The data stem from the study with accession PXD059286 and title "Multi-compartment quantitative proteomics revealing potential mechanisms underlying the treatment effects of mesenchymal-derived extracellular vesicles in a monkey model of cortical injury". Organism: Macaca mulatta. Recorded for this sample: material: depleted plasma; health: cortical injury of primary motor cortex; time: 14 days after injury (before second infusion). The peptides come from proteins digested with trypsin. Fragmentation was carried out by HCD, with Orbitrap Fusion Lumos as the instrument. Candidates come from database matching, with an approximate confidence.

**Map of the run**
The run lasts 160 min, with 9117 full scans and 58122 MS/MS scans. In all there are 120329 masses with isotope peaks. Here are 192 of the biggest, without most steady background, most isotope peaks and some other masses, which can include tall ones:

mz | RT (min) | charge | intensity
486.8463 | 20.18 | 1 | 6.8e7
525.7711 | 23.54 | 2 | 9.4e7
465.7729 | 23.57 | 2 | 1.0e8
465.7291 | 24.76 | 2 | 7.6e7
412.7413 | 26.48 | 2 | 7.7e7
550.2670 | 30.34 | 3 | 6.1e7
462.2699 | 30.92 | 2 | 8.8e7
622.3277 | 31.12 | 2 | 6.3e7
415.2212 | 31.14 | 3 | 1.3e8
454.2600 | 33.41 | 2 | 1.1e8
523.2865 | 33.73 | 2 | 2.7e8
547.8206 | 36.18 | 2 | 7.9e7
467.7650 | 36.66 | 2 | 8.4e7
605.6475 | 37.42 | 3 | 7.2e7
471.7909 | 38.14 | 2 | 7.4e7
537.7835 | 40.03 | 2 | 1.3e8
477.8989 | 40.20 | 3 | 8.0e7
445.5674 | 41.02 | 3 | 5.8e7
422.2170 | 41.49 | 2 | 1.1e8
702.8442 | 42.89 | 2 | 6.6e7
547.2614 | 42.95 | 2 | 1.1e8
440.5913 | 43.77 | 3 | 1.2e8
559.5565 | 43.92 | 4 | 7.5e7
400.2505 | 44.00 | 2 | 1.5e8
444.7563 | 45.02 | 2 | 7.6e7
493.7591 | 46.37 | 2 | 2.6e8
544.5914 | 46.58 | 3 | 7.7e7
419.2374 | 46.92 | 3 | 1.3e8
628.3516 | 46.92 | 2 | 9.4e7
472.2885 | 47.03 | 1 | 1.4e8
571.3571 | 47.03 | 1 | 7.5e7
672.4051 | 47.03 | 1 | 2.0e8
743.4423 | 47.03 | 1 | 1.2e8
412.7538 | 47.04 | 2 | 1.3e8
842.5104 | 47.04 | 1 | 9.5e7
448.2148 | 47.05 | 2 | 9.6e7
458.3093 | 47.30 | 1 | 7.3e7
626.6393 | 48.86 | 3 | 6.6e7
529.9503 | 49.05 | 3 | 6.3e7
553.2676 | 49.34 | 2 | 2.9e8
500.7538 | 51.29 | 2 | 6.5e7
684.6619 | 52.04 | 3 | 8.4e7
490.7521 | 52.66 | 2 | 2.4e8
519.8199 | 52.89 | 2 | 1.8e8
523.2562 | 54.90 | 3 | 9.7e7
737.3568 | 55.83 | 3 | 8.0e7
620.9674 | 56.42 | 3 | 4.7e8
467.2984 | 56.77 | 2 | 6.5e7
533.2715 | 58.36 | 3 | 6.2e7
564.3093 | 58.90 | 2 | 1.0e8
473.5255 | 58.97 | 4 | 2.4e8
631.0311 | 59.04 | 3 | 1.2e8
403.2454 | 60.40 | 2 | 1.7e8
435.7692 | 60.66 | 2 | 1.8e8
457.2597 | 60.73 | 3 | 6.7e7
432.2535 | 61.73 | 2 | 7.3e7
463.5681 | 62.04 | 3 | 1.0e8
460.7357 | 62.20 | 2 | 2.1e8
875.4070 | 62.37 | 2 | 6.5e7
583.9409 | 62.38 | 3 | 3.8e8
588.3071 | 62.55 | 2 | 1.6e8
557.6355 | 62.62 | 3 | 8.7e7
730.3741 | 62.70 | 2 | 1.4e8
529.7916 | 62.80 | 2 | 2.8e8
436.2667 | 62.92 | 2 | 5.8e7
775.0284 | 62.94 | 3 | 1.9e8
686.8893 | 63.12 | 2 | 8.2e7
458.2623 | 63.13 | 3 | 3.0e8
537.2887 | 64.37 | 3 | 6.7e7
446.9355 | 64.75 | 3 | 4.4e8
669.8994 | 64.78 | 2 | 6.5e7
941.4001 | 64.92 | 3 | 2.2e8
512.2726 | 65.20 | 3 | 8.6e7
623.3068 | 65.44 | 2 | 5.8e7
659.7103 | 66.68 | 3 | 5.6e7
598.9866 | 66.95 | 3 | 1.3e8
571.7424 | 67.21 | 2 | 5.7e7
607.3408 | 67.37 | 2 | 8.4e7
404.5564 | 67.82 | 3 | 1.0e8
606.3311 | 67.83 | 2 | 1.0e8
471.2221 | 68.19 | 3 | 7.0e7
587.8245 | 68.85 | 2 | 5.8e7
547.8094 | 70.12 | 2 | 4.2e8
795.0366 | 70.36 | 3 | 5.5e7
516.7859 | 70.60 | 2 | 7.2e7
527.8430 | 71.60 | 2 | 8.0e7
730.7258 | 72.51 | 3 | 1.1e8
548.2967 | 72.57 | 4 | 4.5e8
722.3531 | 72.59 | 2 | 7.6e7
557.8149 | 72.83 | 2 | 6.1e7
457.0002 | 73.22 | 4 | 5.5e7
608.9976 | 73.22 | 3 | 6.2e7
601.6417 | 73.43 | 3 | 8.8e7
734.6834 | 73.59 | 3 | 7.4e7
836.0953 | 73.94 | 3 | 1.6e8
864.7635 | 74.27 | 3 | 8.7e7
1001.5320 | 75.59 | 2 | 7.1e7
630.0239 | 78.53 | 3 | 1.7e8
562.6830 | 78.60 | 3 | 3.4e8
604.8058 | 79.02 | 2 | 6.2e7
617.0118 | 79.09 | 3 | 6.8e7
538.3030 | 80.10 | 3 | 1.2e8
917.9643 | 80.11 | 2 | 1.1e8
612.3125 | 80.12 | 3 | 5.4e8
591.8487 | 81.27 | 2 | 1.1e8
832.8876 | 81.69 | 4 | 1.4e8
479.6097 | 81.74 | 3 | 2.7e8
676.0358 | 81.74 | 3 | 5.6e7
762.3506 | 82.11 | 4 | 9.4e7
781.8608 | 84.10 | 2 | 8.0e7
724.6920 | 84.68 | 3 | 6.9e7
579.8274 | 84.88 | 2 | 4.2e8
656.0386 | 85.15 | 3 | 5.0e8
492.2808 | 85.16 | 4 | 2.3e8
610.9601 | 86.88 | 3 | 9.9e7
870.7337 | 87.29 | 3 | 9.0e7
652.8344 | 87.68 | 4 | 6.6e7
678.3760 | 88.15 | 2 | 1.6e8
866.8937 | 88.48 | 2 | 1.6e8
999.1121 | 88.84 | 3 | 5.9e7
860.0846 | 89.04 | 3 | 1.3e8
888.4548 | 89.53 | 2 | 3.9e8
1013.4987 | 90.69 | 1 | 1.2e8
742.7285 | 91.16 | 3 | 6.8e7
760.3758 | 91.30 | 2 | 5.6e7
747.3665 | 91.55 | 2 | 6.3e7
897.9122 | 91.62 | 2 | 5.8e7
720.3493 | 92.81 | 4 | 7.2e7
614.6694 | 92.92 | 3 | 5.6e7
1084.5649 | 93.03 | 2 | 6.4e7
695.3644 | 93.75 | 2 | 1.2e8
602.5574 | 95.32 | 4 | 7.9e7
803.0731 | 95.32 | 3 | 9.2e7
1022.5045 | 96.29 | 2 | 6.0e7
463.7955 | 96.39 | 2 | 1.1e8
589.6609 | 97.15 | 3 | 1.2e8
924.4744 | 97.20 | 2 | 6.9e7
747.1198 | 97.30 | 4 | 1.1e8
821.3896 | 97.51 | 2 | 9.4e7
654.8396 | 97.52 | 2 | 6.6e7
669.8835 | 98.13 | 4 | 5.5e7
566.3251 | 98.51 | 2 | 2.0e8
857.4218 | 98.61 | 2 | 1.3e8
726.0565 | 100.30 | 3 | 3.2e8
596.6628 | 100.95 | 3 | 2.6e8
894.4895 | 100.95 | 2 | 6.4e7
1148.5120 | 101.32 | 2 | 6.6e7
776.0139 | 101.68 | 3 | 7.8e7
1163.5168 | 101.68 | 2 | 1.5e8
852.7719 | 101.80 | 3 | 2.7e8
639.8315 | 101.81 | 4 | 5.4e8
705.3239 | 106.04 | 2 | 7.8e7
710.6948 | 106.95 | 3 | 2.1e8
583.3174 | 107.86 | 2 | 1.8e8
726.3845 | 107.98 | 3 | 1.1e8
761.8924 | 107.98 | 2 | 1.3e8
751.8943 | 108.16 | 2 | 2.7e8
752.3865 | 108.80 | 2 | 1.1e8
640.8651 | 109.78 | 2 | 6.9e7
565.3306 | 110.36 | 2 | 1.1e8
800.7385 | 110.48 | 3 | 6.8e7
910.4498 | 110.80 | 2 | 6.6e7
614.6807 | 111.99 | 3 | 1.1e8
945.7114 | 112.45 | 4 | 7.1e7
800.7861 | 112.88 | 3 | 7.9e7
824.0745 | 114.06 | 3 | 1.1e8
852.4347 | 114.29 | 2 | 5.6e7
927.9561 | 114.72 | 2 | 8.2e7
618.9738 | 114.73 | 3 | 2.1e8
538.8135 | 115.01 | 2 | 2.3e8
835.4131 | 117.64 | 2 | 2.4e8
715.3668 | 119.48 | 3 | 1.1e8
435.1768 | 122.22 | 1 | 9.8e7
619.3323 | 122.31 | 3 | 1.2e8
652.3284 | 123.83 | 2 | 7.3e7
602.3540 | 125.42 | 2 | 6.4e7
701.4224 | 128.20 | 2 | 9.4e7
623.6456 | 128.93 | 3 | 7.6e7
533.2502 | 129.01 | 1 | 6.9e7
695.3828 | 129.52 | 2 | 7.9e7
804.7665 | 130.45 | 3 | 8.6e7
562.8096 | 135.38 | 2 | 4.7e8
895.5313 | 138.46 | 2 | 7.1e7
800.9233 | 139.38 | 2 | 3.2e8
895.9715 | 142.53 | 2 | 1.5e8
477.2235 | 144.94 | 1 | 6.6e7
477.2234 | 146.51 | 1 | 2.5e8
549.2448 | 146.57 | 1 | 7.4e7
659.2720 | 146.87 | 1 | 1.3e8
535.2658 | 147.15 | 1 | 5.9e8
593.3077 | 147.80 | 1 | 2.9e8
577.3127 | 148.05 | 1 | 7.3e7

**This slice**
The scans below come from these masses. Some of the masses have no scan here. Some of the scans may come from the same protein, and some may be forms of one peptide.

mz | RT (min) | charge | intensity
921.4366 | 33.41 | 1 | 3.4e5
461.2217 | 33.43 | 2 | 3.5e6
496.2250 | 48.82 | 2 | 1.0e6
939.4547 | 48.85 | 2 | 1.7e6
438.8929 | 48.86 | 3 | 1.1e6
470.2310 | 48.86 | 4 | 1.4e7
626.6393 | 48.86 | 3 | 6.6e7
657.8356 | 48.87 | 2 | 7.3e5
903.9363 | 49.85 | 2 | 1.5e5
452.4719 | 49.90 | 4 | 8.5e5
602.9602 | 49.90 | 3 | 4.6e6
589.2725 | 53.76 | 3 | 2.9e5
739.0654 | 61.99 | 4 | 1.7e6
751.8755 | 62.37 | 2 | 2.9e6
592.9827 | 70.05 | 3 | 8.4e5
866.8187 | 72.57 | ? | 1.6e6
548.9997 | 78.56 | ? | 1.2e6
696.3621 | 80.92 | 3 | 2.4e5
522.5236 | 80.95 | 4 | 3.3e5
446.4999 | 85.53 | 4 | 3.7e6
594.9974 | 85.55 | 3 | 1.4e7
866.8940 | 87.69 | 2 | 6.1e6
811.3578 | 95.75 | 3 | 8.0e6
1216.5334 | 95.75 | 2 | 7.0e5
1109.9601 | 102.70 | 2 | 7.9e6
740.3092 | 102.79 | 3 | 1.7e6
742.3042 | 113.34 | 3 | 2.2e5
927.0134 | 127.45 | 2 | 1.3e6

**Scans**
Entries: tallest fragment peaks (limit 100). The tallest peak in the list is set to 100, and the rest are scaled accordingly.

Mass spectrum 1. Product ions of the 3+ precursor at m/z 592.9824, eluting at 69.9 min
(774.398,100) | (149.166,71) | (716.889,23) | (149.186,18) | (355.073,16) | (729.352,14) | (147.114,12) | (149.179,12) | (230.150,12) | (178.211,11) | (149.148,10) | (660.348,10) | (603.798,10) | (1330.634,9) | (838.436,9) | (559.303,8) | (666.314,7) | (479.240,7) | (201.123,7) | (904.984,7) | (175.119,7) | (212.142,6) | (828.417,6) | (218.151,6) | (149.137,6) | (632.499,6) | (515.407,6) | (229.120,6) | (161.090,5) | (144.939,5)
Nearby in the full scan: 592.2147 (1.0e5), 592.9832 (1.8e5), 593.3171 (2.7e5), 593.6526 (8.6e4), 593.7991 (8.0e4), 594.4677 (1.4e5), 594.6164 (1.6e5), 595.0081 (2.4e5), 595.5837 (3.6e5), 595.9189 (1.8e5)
Likeliest peptide: TKDLLFRD(-18.01)DTVC(+57.02)LAK (30%); TKDLLFRDD(-18.01)TVC(+57.02)LAK (30%); TKDLLFRDDT(-18.01)VC(+57.02)LAK (20%); other (20%)
Positional isomers that this scan does not fully resolve.
Source protein: Serotransferrin (TF, A0A5K1UJL3)
Peaks accounted for, taking the likeliest candidate: 147.114 y1 +K, 218.151 y2 +A, 603.798 y10(2+), 660.348 y11(2+) +L, 716.889 y12(2+) +L, 774.398 y13(2+) +D, 838.436 y14(2+) +K, 559.303 y14(3+), 230.150 b2 +TK, 201.123 y2-17, 212.142 b2-18, 229.120 internal DL

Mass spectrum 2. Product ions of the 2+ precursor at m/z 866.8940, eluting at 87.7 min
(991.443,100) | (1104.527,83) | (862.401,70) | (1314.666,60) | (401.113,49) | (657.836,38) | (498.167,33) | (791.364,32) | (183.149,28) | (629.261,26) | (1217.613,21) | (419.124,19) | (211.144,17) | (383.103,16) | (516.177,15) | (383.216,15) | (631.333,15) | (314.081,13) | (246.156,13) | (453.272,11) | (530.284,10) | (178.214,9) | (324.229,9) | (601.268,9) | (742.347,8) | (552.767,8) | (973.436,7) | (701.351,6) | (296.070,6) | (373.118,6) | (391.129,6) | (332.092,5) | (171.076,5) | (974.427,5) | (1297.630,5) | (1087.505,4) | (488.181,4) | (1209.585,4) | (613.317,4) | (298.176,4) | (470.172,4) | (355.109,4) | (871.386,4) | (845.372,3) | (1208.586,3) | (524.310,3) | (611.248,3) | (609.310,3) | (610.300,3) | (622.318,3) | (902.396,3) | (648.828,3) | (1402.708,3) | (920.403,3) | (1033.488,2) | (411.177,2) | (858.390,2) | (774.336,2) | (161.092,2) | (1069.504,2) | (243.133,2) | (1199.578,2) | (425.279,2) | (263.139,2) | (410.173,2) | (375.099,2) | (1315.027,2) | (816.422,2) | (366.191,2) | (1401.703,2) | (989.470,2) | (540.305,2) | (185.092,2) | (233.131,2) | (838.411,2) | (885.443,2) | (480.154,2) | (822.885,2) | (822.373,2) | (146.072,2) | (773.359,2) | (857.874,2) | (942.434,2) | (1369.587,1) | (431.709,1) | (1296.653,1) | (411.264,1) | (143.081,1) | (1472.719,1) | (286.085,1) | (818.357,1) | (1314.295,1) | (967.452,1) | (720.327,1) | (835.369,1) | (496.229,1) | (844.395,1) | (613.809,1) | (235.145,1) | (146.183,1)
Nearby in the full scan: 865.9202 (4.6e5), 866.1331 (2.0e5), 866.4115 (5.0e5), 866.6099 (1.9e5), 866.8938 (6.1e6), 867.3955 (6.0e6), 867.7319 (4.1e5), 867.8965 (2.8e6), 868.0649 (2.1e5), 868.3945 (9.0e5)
Likeliest peptide: C(+39.99)STSPLLEAC(+57.02)TFHRA (70%); other (30%)
Source protein: Serotransferrin (TF, A0A5K1UJL3), if the peptide is right
Peaks accounted for: 246.156 y2 +RA, 383.216 y3 +H, 530.284 y4 +F, 631.333 y5 +T, 791.364 y6 +C(+57.02), 862.401 y7 +A, 431.709 y7(2+), 991.443 y8 +E, 496.229 y8(2+), 1104.527 y9 +L, 552.767 y9(2+), 1217.613 y10 +L, 609.310 y10(2+), 1314.666 y11 +P, 657.836 y11(2+), 1401.703 y12 +S, 701.351 y12(2+), 332.092 b3 +C(+39.99)ST, 419.124 b4 +S, 516.177 b5 +P, 629.261 b6 +L, 742.347 b7 +L, 871.386 b8 +E, 942.434 b9 +A, 822.373 b14(2+), 366.191 y3-17, 613.317 y5-18, 773.359 y6-18, 774.336 y6-17, 844.395 y7-18, 845.372 y7-17, 973.436 y8-18, 1087.505 y9-17, 1296.653 y11-18, 1297.630 y11-17, 648.828 y11-18(2+), 314.081 b3-18, 401.113 b4-18, 498.167 b5-18, 611.248 b6-18, 391.129 a4, 488.181 a5, 601.268 a6, 858.390 precursor-17(2+), 183.149 internal PL-28, 185.092 internal SP, 211.144 internal PL, 243.133 internal LE, 298.176 internal SPL, 324.229 internal PLL, 411.264 internal SPLL, 453.272 internal PLLE, 524.310 internal PLLEA, 1402.708 y12 M+1

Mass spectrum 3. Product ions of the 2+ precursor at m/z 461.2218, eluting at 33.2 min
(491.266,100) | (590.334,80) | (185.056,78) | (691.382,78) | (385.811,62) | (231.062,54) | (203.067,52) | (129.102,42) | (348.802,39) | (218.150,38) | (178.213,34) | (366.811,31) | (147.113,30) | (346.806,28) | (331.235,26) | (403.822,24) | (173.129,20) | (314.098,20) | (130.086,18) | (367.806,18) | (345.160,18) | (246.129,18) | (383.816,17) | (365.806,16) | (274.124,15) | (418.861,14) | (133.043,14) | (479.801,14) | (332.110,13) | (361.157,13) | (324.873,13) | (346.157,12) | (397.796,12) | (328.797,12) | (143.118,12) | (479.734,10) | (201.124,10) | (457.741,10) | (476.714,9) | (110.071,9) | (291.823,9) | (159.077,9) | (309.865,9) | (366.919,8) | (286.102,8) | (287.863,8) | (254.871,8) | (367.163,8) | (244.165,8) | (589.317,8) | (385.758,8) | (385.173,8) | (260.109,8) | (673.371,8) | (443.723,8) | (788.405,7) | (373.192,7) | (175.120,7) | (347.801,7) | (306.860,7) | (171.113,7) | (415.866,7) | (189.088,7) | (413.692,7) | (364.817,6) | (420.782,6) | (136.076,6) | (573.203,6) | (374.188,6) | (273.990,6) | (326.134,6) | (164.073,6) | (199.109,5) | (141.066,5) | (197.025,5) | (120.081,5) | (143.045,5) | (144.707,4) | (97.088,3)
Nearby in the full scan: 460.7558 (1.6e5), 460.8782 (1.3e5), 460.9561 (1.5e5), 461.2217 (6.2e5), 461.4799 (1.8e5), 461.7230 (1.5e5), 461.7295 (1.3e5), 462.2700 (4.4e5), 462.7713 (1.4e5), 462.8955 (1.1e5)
Likeliest peptide: DDTVC(+57.02)LAK (99%)
Source protein: Serotransferrin (TF, A0A5K1UJL3)
Peaks accounted for: 147.113 y1 +K, 218.150 y2 +A, 331.235 y3 +L, 491.266 y4 +C(+57.02), 590.334 y5 +V, 691.382 y6 +T, 231.062 b2 +DD, 332.110 b3 +T, 129.102 y1-18, 130.086 y1-17, 201.124 y2-17, 673.371 y6-18, 788.405 y7-18, 314.098 b3-18, 573.203 b5-18, 203.067 a2, 345.160 internal C(+57.02)LA, 361.157 internal TVC(+57.02), 373.192 internal VC(+57.02)L, 133.043 C(cam) immonium

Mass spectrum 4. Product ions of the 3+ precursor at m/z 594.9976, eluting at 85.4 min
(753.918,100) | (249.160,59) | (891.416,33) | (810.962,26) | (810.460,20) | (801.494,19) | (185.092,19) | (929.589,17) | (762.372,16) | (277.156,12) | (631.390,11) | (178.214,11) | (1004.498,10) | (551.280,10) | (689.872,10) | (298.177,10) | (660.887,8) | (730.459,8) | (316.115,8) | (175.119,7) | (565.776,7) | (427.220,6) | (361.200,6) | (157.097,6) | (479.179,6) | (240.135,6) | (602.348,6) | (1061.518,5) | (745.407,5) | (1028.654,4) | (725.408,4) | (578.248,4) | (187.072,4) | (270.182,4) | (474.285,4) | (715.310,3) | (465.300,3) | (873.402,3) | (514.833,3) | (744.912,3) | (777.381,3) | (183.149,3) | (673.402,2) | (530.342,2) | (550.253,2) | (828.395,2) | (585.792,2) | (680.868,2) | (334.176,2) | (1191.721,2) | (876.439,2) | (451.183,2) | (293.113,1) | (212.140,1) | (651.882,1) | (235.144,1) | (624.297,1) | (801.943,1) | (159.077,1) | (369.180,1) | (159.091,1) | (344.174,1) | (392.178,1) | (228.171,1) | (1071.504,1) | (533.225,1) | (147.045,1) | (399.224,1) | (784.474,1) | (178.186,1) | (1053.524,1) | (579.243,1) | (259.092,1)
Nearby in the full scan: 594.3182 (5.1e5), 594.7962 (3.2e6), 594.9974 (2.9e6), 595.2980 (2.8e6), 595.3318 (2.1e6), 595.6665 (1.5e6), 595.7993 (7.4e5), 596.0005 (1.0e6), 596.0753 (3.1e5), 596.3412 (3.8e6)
Likeliest peptide: YLGEEYVKAVTNLRK (99%)
Source protein: Serotransferrin (TF, A0A5K1UJL3)
Peaks accounted for: 530.342 y4, 631.390 y5 +T, 730.459 y6 +V, 801.494 y7 +A, 929.589 y8 +K, 465.300 y8(2+), 1028.654 y9 +V, 514.833 y9(2+), 1191.721 y10 +Y, 660.887 y11(2+) +E, 725.408 y12(2+) +E, 753.918 y13(2+) +G, 810.460 y14(2+) +L, 277.156 b2 +YL, 334.176 b3 +G, 1053.524 b9, 784.474 y7-17, 651.882 y11-18(2+), 744.912 y13-18(2+), 745.407 y13-17(2+), 801.943 y14-17(2+), 249.160 a2, 159.077 internal GE-28, 187.072 internal GE, 228.171 internal VK, 259.092 internal EE, 293.113 internal EY, 316.115 internal GEE, 479.179 internal GEEY, 810.962 y14(2+) M+1

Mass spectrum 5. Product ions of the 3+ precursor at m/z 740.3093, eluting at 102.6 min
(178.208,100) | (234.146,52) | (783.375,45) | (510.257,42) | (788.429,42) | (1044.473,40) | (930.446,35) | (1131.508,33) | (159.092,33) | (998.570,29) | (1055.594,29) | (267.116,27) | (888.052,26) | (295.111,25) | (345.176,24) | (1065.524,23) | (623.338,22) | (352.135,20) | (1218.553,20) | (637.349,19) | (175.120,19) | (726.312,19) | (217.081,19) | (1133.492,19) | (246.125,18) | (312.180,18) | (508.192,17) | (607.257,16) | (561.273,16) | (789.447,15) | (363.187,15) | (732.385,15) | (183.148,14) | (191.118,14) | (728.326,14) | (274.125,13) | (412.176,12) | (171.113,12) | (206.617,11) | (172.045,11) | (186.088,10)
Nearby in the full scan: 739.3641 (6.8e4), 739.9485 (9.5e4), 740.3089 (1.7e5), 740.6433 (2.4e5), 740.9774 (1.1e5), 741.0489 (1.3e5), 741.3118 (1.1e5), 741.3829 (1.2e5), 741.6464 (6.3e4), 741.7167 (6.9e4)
Likeliest peptide: M(+15.99)FGSSVTDC(+57.02)SSNFC(+57.02)LFESK (99%)
Source protein: Serotransferrin (TF, A0A5K1UJL3)
Peaks accounted for: 234.146 y2 +SK, 363.187 y3 +E, 510.257 y4 +F, 623.338 y5 +L, 312.180 y5(2+), 783.375 y6 +C(+57.02), 930.446 y7 +F, 1044.473 y8 +N, 1131.508 y9 +S, 1218.553 y10 +S, 295.111 b2 +M(+15.99)F, 352.135 b3 +G, 726.312 b7, 345.176 y3-18, 508.192 b5-18, 607.257 b6-18, 267.116 a2, 217.081 internal TD, 274.125 internal C(+57.02)L

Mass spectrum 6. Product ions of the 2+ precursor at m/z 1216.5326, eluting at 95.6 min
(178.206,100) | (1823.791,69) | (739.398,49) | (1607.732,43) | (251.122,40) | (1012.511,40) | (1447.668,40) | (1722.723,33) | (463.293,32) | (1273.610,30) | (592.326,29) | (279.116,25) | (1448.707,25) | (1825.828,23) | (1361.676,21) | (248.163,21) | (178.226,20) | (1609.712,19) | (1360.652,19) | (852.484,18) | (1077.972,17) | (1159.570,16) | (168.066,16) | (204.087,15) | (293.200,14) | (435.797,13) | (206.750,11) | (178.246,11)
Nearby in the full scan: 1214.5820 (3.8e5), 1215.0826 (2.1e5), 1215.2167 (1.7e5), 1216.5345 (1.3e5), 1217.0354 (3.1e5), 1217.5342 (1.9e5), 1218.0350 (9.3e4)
Likeliest peptide: MFGSSVTDC(+57.02)SSNFC(+57.02)LFESKTK (99%)
Source protein: Serotransferrin (TF, A0A5K1UJL3)
Peaks accounted for: 248.163 y2 +TK, 463.293 y4 +SK, 592.326 y5 +E, 739.398 y6 +F, 852.484 y7 +L, 1012.511 y8 +C(+57.02), 1159.570 y9 +F, 1273.610 y10 +N, 1360.652 y11 +S, 1447.668 y12 +S, 1607.732 y13 +C(+57.02), 1722.723 y14 +D, 1823.791 y15 +T, 279.116 b2 +MF, 251.122 a2

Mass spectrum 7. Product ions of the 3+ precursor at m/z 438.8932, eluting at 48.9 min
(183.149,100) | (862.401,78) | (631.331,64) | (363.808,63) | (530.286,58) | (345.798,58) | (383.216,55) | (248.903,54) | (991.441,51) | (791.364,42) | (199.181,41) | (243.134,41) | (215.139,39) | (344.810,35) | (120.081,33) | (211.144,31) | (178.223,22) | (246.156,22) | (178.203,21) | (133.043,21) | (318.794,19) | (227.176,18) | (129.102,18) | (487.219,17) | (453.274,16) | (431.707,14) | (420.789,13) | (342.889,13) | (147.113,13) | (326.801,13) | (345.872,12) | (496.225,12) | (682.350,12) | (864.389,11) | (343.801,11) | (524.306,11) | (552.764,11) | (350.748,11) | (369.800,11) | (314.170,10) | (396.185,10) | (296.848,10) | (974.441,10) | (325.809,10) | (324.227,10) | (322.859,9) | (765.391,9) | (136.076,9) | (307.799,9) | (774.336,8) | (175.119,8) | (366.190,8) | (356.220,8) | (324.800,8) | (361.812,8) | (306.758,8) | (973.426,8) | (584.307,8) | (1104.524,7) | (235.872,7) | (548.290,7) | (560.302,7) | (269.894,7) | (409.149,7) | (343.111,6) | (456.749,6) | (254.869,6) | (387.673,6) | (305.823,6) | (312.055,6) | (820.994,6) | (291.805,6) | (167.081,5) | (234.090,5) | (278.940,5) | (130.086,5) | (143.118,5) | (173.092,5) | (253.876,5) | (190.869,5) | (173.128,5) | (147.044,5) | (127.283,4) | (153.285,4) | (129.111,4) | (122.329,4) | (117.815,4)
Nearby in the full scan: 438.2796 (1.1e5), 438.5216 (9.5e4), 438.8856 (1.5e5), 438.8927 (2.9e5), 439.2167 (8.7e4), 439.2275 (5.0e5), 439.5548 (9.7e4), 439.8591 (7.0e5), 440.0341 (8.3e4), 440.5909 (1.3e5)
Likeliest peptide: PLLEAC(+57.02)TFHRA (99%)
Source protein: Serotransferrin (TF, A0A5K1UJL3)
Peaks accounted for: 246.156 y2 +RA, 383.216 y3 +H, 530.286 y4 +F, 631.331 y5 +T, 791.364 y6 +C(+57.02), 396.185 y6(2+), 862.401 y7 +A, 431.707 y7(2+), 991.441 y8 +E, 496.225 y8(2+), 1104.524 y9 +L, 552.764 y9(2+), 211.144 b2 +PL, 324.227 b3 +L, 453.274 b4 +E, 524.306 b5 +A, 366.190 y3-17, 774.336 y6-17, 387.673 y6-17(2+), 973.426 y8-18, 487.219 y8-18(2+), 183.149 a2, 199.181 internal LL-28, 215.139 internal LE-28, 227.176 internal LL, 243.134 internal LE, 314.170 internal LEA, 356.220 internal LLE, 120.081 F immonium, 133.043 C(cam) immonium

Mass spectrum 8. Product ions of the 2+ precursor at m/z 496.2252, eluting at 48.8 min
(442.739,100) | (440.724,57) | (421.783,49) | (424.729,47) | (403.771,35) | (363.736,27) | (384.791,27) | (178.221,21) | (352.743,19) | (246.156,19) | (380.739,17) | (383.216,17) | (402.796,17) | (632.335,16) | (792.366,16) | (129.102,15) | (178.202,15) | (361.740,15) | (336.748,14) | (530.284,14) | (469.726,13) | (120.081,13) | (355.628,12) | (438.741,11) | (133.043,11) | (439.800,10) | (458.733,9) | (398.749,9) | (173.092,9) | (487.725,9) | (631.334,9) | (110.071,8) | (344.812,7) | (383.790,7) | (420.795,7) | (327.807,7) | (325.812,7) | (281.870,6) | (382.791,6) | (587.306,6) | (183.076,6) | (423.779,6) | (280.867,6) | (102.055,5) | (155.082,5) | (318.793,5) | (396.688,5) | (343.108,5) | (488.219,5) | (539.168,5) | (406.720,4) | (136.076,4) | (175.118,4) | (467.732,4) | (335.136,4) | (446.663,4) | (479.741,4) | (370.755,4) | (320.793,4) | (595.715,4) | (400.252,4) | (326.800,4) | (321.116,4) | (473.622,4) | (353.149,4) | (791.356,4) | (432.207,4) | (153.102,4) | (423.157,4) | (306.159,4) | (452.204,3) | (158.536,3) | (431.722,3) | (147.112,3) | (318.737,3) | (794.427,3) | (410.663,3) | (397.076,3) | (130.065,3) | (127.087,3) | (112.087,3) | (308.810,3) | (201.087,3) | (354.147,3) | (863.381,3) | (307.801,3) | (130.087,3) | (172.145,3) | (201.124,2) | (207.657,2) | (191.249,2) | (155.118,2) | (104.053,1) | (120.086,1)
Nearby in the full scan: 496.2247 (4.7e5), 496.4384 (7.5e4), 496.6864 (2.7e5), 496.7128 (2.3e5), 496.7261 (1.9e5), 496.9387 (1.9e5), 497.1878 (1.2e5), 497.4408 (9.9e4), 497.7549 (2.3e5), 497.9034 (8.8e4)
Against scan 7, this peptide measures about 323.22 Da lighter. Recurring here: scan 7's y2, y3, y4, y5 and y6. Shifted by that mass: that scan's b5 to 201.087 (b2 here).
Likeliest peptide: EAC(+57.02)TFHRA (80%); other (20%)
Source protein: Serotransferrin (TF, A0A5K1UJL3), if the peptide is right
Peaks accounted for: 246.156 y2 +RA, 383.216 y3 +H, 530.284 y4 +F, 631.334 y5 +T, 791.356 y6 +C(+57.02), 201.087 b2 +EA, 183.076 b2-18, 343.108 b3-18, 102.055 a1, 173.092 a2, 110.071 H immonium, 112.087 R-17 immonium, 120.081 F immonium, 133.043 C(cam) immonium

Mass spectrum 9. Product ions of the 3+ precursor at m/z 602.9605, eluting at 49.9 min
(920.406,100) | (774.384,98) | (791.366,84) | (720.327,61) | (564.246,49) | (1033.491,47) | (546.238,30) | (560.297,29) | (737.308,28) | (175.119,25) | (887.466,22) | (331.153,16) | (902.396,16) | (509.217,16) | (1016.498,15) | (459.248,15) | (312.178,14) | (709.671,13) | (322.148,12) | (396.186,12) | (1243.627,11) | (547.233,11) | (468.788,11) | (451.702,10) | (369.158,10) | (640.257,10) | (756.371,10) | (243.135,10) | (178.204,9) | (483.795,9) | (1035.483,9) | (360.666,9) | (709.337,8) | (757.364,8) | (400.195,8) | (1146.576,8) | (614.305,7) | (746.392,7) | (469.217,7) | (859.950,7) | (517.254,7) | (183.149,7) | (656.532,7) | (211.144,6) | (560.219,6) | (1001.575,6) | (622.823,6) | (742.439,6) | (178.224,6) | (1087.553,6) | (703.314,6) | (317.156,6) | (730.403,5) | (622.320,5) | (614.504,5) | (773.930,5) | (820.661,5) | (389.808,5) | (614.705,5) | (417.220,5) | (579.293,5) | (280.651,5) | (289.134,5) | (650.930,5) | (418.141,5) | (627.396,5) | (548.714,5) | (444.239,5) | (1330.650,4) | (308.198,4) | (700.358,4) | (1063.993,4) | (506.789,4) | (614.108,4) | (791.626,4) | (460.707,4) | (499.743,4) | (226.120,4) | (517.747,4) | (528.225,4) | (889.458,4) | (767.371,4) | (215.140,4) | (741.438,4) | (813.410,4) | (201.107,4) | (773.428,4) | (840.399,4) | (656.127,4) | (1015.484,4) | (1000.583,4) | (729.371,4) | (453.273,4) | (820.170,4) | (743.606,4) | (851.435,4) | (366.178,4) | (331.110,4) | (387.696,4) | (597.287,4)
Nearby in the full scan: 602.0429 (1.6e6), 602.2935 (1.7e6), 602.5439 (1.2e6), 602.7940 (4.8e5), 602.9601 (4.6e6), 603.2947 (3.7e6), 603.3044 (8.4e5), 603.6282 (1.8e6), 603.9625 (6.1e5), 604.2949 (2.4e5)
Likeliest peptide: KC(+57.02)STSPLLEAC(+57.02)TFHR (99%)
Source protein: Serotransferrin (TF, A0A5K1UJL3)
Peaks accounted for: 175.119 y1 +R, 312.178 y2 +H, 459.248 y3 +F, 560.297 y4 +T, 280.651 y4(2+), 720.327 y5 +C(+57.02), 360.666 y5(2+), 791.366 y6 +A, 396.186 y6(2+), 920.406 y7 +E, 460.707 y7(2+), 1033.491 y8 +L, 517.254 y8(2+), 1146.576 y9 +L, 1243.627 y10 +P, 622.320 y10(2+), 1330.650 y11 +S, 289.134 b2 +KC(+57.02), 564.246 b5 +STS, 331.153 b6(2+) +P, 774.384 b7 +L, 387.696 b7(2+), 887.466 b8 +L, 444.239 b8(2+), 1087.553 b10 +EA, 902.396 y7-18, 451.702 y7-18(2+), 1015.484 y8-18, 546.238 b5-18, 322.148 b6-18(2+), 756.371 b7-18, 757.364 b7-17, 746.392 a7, 597.287 precursor-17(3+), 183.149 internal PL-28, 211.144 internal PL, 215.140 internal LE-28, 243.135 internal LE, 453.273 internal PLLE, 622.823 y10(2+) M+1

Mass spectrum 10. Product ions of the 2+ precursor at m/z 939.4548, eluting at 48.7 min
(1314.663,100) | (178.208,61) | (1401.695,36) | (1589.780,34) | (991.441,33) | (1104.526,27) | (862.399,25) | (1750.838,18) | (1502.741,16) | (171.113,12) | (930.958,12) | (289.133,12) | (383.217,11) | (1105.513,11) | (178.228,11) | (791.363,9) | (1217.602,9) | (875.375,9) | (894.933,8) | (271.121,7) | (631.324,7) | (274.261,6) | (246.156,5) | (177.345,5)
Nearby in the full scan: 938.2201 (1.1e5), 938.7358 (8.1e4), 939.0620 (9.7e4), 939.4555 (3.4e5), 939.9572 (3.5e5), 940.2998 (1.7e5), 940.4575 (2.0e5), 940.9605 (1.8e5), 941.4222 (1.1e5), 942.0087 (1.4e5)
Relative to scan 9, the neutral mass is about 71.04 Da heavier. Shared peaks include scan 9's b2. Moved by the same mass: scan 9's y1 to 246.156 (y2 here), y2 to 383.217 (y3 here), y5 to 791.363 (y6 here), y6 to 862.399 (y7 here), y7 to 991.441 (y8 here).
Likeliest peptide: KC(+57.02)STSPLLEAC(+57.02)TFHRA (99%)
Source protein: Serotransferrin (TF, A0A5K1UJL3)
Peaks accounted for: 246.156 y2 +RA, 383.217 y3 +H, 791.363 y6 +C(+57.02)TF, 862.399 y7 +A, 991.441 y8 +E, 1104.526 y9 +L, 1217.602 y10 +L, 1314.663 y11 +P, 1401.695 y12 +S, 1502.741 y13 +T, 1589.780 y14 +S, 289.133 b2 +KC(+57.02), 894.933 b15(2+), 271.121 b2-18

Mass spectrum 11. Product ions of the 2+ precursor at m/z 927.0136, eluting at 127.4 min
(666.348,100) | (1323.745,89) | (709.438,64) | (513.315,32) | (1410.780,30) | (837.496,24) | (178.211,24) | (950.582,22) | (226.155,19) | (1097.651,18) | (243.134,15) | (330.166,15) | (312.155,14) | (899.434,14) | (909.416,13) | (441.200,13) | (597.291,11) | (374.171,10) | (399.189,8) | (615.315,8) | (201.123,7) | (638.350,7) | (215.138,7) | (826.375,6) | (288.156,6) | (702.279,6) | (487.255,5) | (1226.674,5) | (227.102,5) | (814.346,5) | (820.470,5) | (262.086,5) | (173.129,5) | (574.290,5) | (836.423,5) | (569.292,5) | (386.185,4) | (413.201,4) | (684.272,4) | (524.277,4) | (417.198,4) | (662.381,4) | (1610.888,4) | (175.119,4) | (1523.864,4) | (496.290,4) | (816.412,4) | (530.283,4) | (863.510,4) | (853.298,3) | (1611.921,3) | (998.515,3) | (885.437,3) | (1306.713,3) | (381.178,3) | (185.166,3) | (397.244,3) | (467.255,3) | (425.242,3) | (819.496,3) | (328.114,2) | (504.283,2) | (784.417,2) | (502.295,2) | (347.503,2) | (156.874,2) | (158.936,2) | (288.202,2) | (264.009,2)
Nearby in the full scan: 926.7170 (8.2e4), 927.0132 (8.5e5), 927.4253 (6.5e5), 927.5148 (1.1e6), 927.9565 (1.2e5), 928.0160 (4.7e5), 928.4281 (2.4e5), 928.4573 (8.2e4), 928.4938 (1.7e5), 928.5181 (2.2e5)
Likeliest peptide: LESLSPEFLQPVPQLR (75%); other (25%)
Peaks accounted for: 175.119 y1 +R, 288.202 y2 +L, 513.315 y4 +PQ, 709.438 y6 +PV, 837.496 y7 +Q, 950.582 y8 +L, 1097.651 y9 +F, 1323.745 y11 +PE, 662.381 y11(2+), 1410.780 y12 +S, 1523.864 y13 +L, 1610.888 y14 +S, 243.134 b2 +LE, 330.166 b3 +S, 530.283 b5 +LS, 496.290 y4-17, 820.470 y7-17, 1306.713 y11-17, 312.155 b3-18, 425.242 b4-18, 885.437 b8-18, 998.515 b9-18, 215.138 a2, 173.129 internal SL-28, 201.123 internal SL, 227.102 internal PE, 288.156 internal SLS, 374.171 internal PEF, 417.198 internal ESLS, 487.255 internal PEFL, 615.315 internal PEFLQ

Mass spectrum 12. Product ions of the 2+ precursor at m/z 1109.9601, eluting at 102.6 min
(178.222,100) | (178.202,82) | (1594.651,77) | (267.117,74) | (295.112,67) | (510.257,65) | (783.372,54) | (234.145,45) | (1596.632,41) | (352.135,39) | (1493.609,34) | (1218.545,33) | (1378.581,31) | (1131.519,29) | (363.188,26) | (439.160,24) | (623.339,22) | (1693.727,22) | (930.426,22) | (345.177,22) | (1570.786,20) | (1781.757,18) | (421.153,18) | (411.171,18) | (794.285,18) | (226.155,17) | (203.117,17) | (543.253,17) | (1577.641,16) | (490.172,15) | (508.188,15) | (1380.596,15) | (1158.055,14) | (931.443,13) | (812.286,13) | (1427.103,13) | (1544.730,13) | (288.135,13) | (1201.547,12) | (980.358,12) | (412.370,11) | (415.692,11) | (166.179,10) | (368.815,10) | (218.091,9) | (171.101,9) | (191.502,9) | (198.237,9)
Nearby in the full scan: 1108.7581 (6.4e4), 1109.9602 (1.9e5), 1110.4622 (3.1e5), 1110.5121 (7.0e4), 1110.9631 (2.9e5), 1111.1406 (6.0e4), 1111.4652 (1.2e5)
The same neutral mass as scan 5, at another charge and at about the same time. The peaks in common include that scan's b3, y2, y3, y4, y5, y6, y9 and y10.
Likeliest peptide: M(+15.99)FGSSVTDC(+57.02)SSNFC(+57.02)LFESK (99%)
Source protein: Serotransferrin (TF, A0A5K1UJL3)
Peaks accounted for: 234.145 y2 +SK, 363.188 y3 +E, 510.257 y4 +F, 623.339 y5 +L, 783.372 y6 +C(+57.02), 1131.519 y9 +SNF, 1218.545 y10 +S, 1378.581 y11 +C(+57.02), 1493.609 y12 +D, 1594.651 y13 +T, 1693.727 y14 +V, 295.112 b2 +M(+15.99)F, 352.135 b3 +G, 345.177 y3-18, 1577.641 y13-17, 288.135 b3-64, 421.153 b4-18, 508.188 b5-18, 267.117 a2

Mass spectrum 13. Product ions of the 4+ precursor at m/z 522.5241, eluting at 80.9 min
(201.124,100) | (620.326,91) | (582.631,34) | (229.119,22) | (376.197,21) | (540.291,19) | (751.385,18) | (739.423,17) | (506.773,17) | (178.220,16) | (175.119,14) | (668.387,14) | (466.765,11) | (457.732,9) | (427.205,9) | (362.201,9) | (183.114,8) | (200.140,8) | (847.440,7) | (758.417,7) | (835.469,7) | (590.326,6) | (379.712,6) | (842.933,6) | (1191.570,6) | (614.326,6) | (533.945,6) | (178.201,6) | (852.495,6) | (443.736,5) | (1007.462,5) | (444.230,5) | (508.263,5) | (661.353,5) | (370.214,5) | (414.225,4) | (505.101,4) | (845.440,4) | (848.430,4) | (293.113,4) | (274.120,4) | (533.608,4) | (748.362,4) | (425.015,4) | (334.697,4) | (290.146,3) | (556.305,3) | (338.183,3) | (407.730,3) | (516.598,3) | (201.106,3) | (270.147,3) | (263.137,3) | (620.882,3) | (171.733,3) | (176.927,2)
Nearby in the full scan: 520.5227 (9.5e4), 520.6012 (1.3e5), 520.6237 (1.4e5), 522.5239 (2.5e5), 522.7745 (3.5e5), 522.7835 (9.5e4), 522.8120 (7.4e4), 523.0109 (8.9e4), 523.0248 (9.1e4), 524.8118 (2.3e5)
Likeliest peptide: DLLFRDDTVC(+57.02)LAKLHDR (99%)
Source protein: Serotransferrin (TF, A0A5K1UJL3)
Peaks accounted for: 175.119 y1 +R, 290.146 y2 +D, 427.205 y3 +H, 540.291 y4 +L, 668.387 y5 +K, 334.697 y5(2+), 739.423 y6 +A, 370.214 y6(2+), 506.773 y8(2+) +C(+57.02)L, 338.183 y8(3+), 556.305 y9(2+) +V, 533.608 y13(3+), 582.631 y14(3+) +F, 620.326 y15(3+) +L, 229.119 b2 +DL, 516.598 b13(3+), 201.124 a2, 200.140 internal AK, 444.230 internal VC(+57.02)LA, 533.945 y13(3+) M+1

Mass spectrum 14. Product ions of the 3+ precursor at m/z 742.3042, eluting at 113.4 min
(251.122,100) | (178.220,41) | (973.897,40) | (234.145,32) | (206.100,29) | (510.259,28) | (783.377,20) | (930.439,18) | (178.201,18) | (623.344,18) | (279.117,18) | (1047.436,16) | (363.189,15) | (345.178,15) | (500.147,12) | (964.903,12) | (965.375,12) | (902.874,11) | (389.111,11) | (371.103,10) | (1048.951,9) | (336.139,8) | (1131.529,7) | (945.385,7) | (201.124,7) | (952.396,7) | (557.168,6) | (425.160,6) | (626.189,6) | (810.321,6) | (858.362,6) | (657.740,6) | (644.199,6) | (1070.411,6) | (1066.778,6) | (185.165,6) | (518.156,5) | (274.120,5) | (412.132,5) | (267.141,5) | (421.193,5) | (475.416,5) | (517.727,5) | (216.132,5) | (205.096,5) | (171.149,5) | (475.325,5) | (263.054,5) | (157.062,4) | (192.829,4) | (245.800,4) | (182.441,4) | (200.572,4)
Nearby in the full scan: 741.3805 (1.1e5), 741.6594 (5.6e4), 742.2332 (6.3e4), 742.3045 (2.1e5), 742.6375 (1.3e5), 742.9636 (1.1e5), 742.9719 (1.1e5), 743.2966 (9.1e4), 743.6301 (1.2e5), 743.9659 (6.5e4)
Relative to scan 5, the neutral mass is about 5.98 Da heavier. The peaks in common include that scan's y2, y3, y4, y5, y6, y7 and y9.
Likeliest peptide: MFGSSVTDC(+57.02)SSNFC(+57.02)LFESK plus a sodium ion in place of a proton (+21.982 Da), site not determined (90%)
Source protein: Serotransferrin (TF, A0A5K1UJL3)
Peaks accounted for: 234.145 y2 +SK, 363.189 y3 +E, 510.259 y4 +F, 623.344 y5 +L, 783.377 y6 +C(+57.02), 930.439 y7 +F, 1131.529 y9 +SN, 858.362 y14(2+), 945.385 y16(2+) +SS, 973.897 y17(2+) +G, 1047.436 y18(2+) +F, 279.117 b2 +MF, 336.139 b3 +G, 216.132 y2-18, 345.178 y3-18, 964.903 y17-18(2+), 965.375 y17-17(2+), 251.122 a2, 201.124 internal VT, 205.096 internal FG, 421.193 internal FC(+57.02)L

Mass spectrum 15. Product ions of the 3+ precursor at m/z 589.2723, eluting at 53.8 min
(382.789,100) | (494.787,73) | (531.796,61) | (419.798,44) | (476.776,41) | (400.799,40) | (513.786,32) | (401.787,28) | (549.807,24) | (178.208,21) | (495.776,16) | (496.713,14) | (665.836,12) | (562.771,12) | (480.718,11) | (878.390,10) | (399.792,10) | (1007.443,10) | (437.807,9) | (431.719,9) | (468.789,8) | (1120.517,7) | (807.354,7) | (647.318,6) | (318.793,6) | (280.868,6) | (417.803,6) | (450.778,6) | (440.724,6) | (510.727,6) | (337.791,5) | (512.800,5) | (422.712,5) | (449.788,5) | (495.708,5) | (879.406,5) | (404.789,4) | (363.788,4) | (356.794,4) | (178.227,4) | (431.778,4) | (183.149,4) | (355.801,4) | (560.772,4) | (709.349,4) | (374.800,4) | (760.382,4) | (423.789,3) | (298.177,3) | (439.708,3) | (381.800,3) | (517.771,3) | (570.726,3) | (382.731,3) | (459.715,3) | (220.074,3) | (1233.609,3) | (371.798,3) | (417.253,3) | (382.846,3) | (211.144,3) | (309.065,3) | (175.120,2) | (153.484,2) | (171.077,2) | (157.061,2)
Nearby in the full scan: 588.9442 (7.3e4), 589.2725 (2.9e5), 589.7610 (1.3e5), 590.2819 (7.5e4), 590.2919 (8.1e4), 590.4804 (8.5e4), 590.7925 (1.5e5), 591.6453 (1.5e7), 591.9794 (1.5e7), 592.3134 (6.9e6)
Likeliest peptide: C(+57.02)STSPLLEAC(+57.02)TFH(+15.99)RA (35%); other (65%)
Source protein: Serotransferrin (TF, A0A5K1UJL3), if the peptide is right
Peaks accounted for: 647.318 y5, 807.354 y6 +C(+57.02), 878.390 y7 +A, 439.708 y7(2+), 1007.443 y8 +E, 1120.517 y9 +L, 560.772 y9(2+), 1233.609 y10 +L, 665.836 y11(2+) +P, 709.349 y12(2+) +S, 495.708 y8-17(2+), 220.074 a2

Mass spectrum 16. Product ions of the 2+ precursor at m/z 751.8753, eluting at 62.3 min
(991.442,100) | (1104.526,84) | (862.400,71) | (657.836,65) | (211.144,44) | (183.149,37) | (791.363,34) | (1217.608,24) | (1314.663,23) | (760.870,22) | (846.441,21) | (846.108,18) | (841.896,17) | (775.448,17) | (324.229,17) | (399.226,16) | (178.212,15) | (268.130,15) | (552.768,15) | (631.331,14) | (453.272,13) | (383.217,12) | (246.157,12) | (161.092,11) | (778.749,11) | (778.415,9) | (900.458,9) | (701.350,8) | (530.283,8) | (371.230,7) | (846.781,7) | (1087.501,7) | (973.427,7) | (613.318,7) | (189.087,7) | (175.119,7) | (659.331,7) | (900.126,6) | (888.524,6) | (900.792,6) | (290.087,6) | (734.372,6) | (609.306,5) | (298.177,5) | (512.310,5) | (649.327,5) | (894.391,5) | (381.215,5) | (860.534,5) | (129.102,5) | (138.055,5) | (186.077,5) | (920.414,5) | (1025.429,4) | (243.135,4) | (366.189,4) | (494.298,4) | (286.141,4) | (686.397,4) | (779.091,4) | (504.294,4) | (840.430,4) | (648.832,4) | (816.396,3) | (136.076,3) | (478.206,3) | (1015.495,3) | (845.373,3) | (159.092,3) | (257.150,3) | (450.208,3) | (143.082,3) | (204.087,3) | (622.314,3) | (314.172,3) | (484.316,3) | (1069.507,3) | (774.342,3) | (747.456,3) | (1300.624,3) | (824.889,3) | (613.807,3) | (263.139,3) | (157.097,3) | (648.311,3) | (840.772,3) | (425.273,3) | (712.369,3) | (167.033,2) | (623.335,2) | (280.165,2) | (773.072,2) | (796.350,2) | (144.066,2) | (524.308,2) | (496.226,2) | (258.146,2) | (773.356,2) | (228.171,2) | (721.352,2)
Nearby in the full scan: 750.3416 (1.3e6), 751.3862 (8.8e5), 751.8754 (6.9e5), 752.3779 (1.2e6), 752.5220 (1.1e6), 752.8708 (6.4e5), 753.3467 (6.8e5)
Compared with scan 7, this peptide measures about 188.08 Da heavier. Recurring here: scan 7's y4, y5, y6, y7, y8, y8(2+), y9 and y9(2+). Shifted by that mass: scan 7's b2 to 399.226 (b4 here), b3 to 512.310 (b5 here).
Likeliest peptide: TSPLLEAC(+57.02)TFHRA (99%)
Source protein: Serotransferrin (TF, A0A5K1UJL3)
Peaks accounted for: 246.157 y2 +RA, 383.217 y3 +H, 530.283 y4 +F, 631.331 y5 +T, 791.363 y6 +C(+57.02), 862.400 y7 +A, 991.442 y8 +E, 496.226 y8(2+), 1104.526 y9 +L, 552.768 y9(2+), 1217.608 y10 +L, 609.306 y10(2+), 1314.663 y11 +P, 657.836 y11(2+), 701.350 y12(2+) +S, 189.087 b2 +TS, 286.141 b3 +P, 399.226 b4 +L, 512.310 b5 +L, 366.189 y3-17, 613.318 y5-18, 773.356 y6-18, 774.342 y6-17, 845.373 y7-17, 973.427 y8-18, 1087.501 y9-17, 648.832 y11-18(2+), 649.327 y11-17(2+), 268.130 b3-18, 381.215 b4-18, 494.298 b5-18, 623.335 b6-18, 161.092 a2, 258.146 a3, 371.230 a4, 484.316 a5, 183.149 internal PL-28, 211.144 internal PL, 243.135 internal LE, 280.165 internal SPL-18, 298.177 internal SPL, 314.172 internal LEA, 324.229 internal PLL, 453.272 internal PLLE, 524.308 internal PLLEA

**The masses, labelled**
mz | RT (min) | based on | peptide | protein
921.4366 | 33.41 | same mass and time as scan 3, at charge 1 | DDTVC(+57.02)LAK | Serotransferrin (A0A5K1UJL3)
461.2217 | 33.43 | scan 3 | DDTVC(+57.02)LAK | Serotransferrin (A0A5K1UJL3)
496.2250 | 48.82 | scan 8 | EAC(+57.02)TFHRA (uncertain) | Serotransferrin (A0A5K1UJL3), if the peptide is right
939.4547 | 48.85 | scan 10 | KC(+57.02)STSPLLEAC(+57.02)TFHRA | Serotransferrin (A0A5K1UJL3)
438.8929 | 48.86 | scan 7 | PLLEAC(+57.02)TFHRA | Serotransferrin (A0A5K1UJL3)
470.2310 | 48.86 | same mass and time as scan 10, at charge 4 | KC(+57.02)STSPLLEAC(+57.02)TFHRA | Serotransferrin (A0A5K1UJL3)
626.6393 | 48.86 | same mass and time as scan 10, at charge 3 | KC(+57.02)STSPLLEAC(+57.02)TFHRA | Serotransferrin (A0A5K1UJL3)
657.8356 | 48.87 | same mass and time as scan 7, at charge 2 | PLLEAC(+57.02)TFHRA | Serotransferrin (A0A5K1UJL3)
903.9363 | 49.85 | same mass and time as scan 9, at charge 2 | KC(+57.02)STSPLLEAC(+57.02)TFHR | Serotransferrin (A0A5K1UJL3)
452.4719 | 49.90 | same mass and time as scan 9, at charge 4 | KC(+57.02)STSPLLEAC(+57.02)TFHR | Serotransferrin (A0A5K1UJL3)
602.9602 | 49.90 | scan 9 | KC(+57.02)STSPLLEAC(+57.02)TFHR | Serotransferrin (A0A5K1UJL3)
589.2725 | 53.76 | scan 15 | C(+57.02)STSPLLEAC(+57.02)TFH(+15.99)RA (only a guess) | Serotransferrin (A0A5K1UJL3), if the peptide is right
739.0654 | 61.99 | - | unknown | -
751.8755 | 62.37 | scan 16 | TSPLLEAC(+57.02)TFHRA | Serotransferrin (A0A5K1UJL3)
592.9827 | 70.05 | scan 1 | TKDLLFRD(-18.01)DTVC(+57.02)LAK (site uncertain) | Serotransferrin (A0A5K1UJL3)
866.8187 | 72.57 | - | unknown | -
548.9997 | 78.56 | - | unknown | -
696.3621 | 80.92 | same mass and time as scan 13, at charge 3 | DLLFRDDTVC(+57.02)LAKLHDR | Serotransferrin (A0A5K1UJL3)
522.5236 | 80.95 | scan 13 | DLLFRDDTVC(+57.02)LAKLHDR | Serotransferrin (A0A5K1UJL3)
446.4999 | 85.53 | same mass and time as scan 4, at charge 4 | YLGEEYVKAVTNLRK | Serotransferrin (A0A5K1UJL3)
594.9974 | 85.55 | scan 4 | YLGEEYVKAVTNLRK | Serotransferrin (A0A5K1UJL3)
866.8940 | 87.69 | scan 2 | C(+39.99)STSPLLEAC(+57.02)TFHRA (uncertain) | Serotransferrin (A0A5K1UJL3), if the peptide is right
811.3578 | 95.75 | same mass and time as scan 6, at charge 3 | MFGSSVTDC(+57.02)SSNFC(+57.02)LFESKTK | Serotransferrin (A0A5K1UJL3)
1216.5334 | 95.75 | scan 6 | MFGSSVTDC(+57.02)SSNFC(+57.02)LFESKTK | Serotransferrin (A0A5K1UJL3)
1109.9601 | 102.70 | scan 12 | M(+15.99)FGSSVTDC(+57.02)SSNFC(+57.02)LFESK | Serotransferrin (A0A5K1UJL3)
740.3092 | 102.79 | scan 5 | M(+15.99)FGSSVTDC(+57.02)SSNFC(+57.02)LFESK | Serotransferrin (A0A5K1UJL3)
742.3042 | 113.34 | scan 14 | MFGSSVTDC(+57.02)SSNFC(+57.02)LFESK, carrying a sodium ion in place of a proton (+21.982 Da) at an undetermined site | Serotransferrin (A0A5K1UJL3)
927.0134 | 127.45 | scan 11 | LESLSPEFLQPVPQLR (uncertain) | -

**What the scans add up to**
- Scans 1, 3, 4, 5, 6, 7, 9, 10, 12, 13, 14 and 16: 10 peptides of Serotransferrin (TF, A0A5K1UJL3). These scans cover residues 626-663 and 669-698 of its 698 residues. Scans 2, 8 and 15 may belong here too.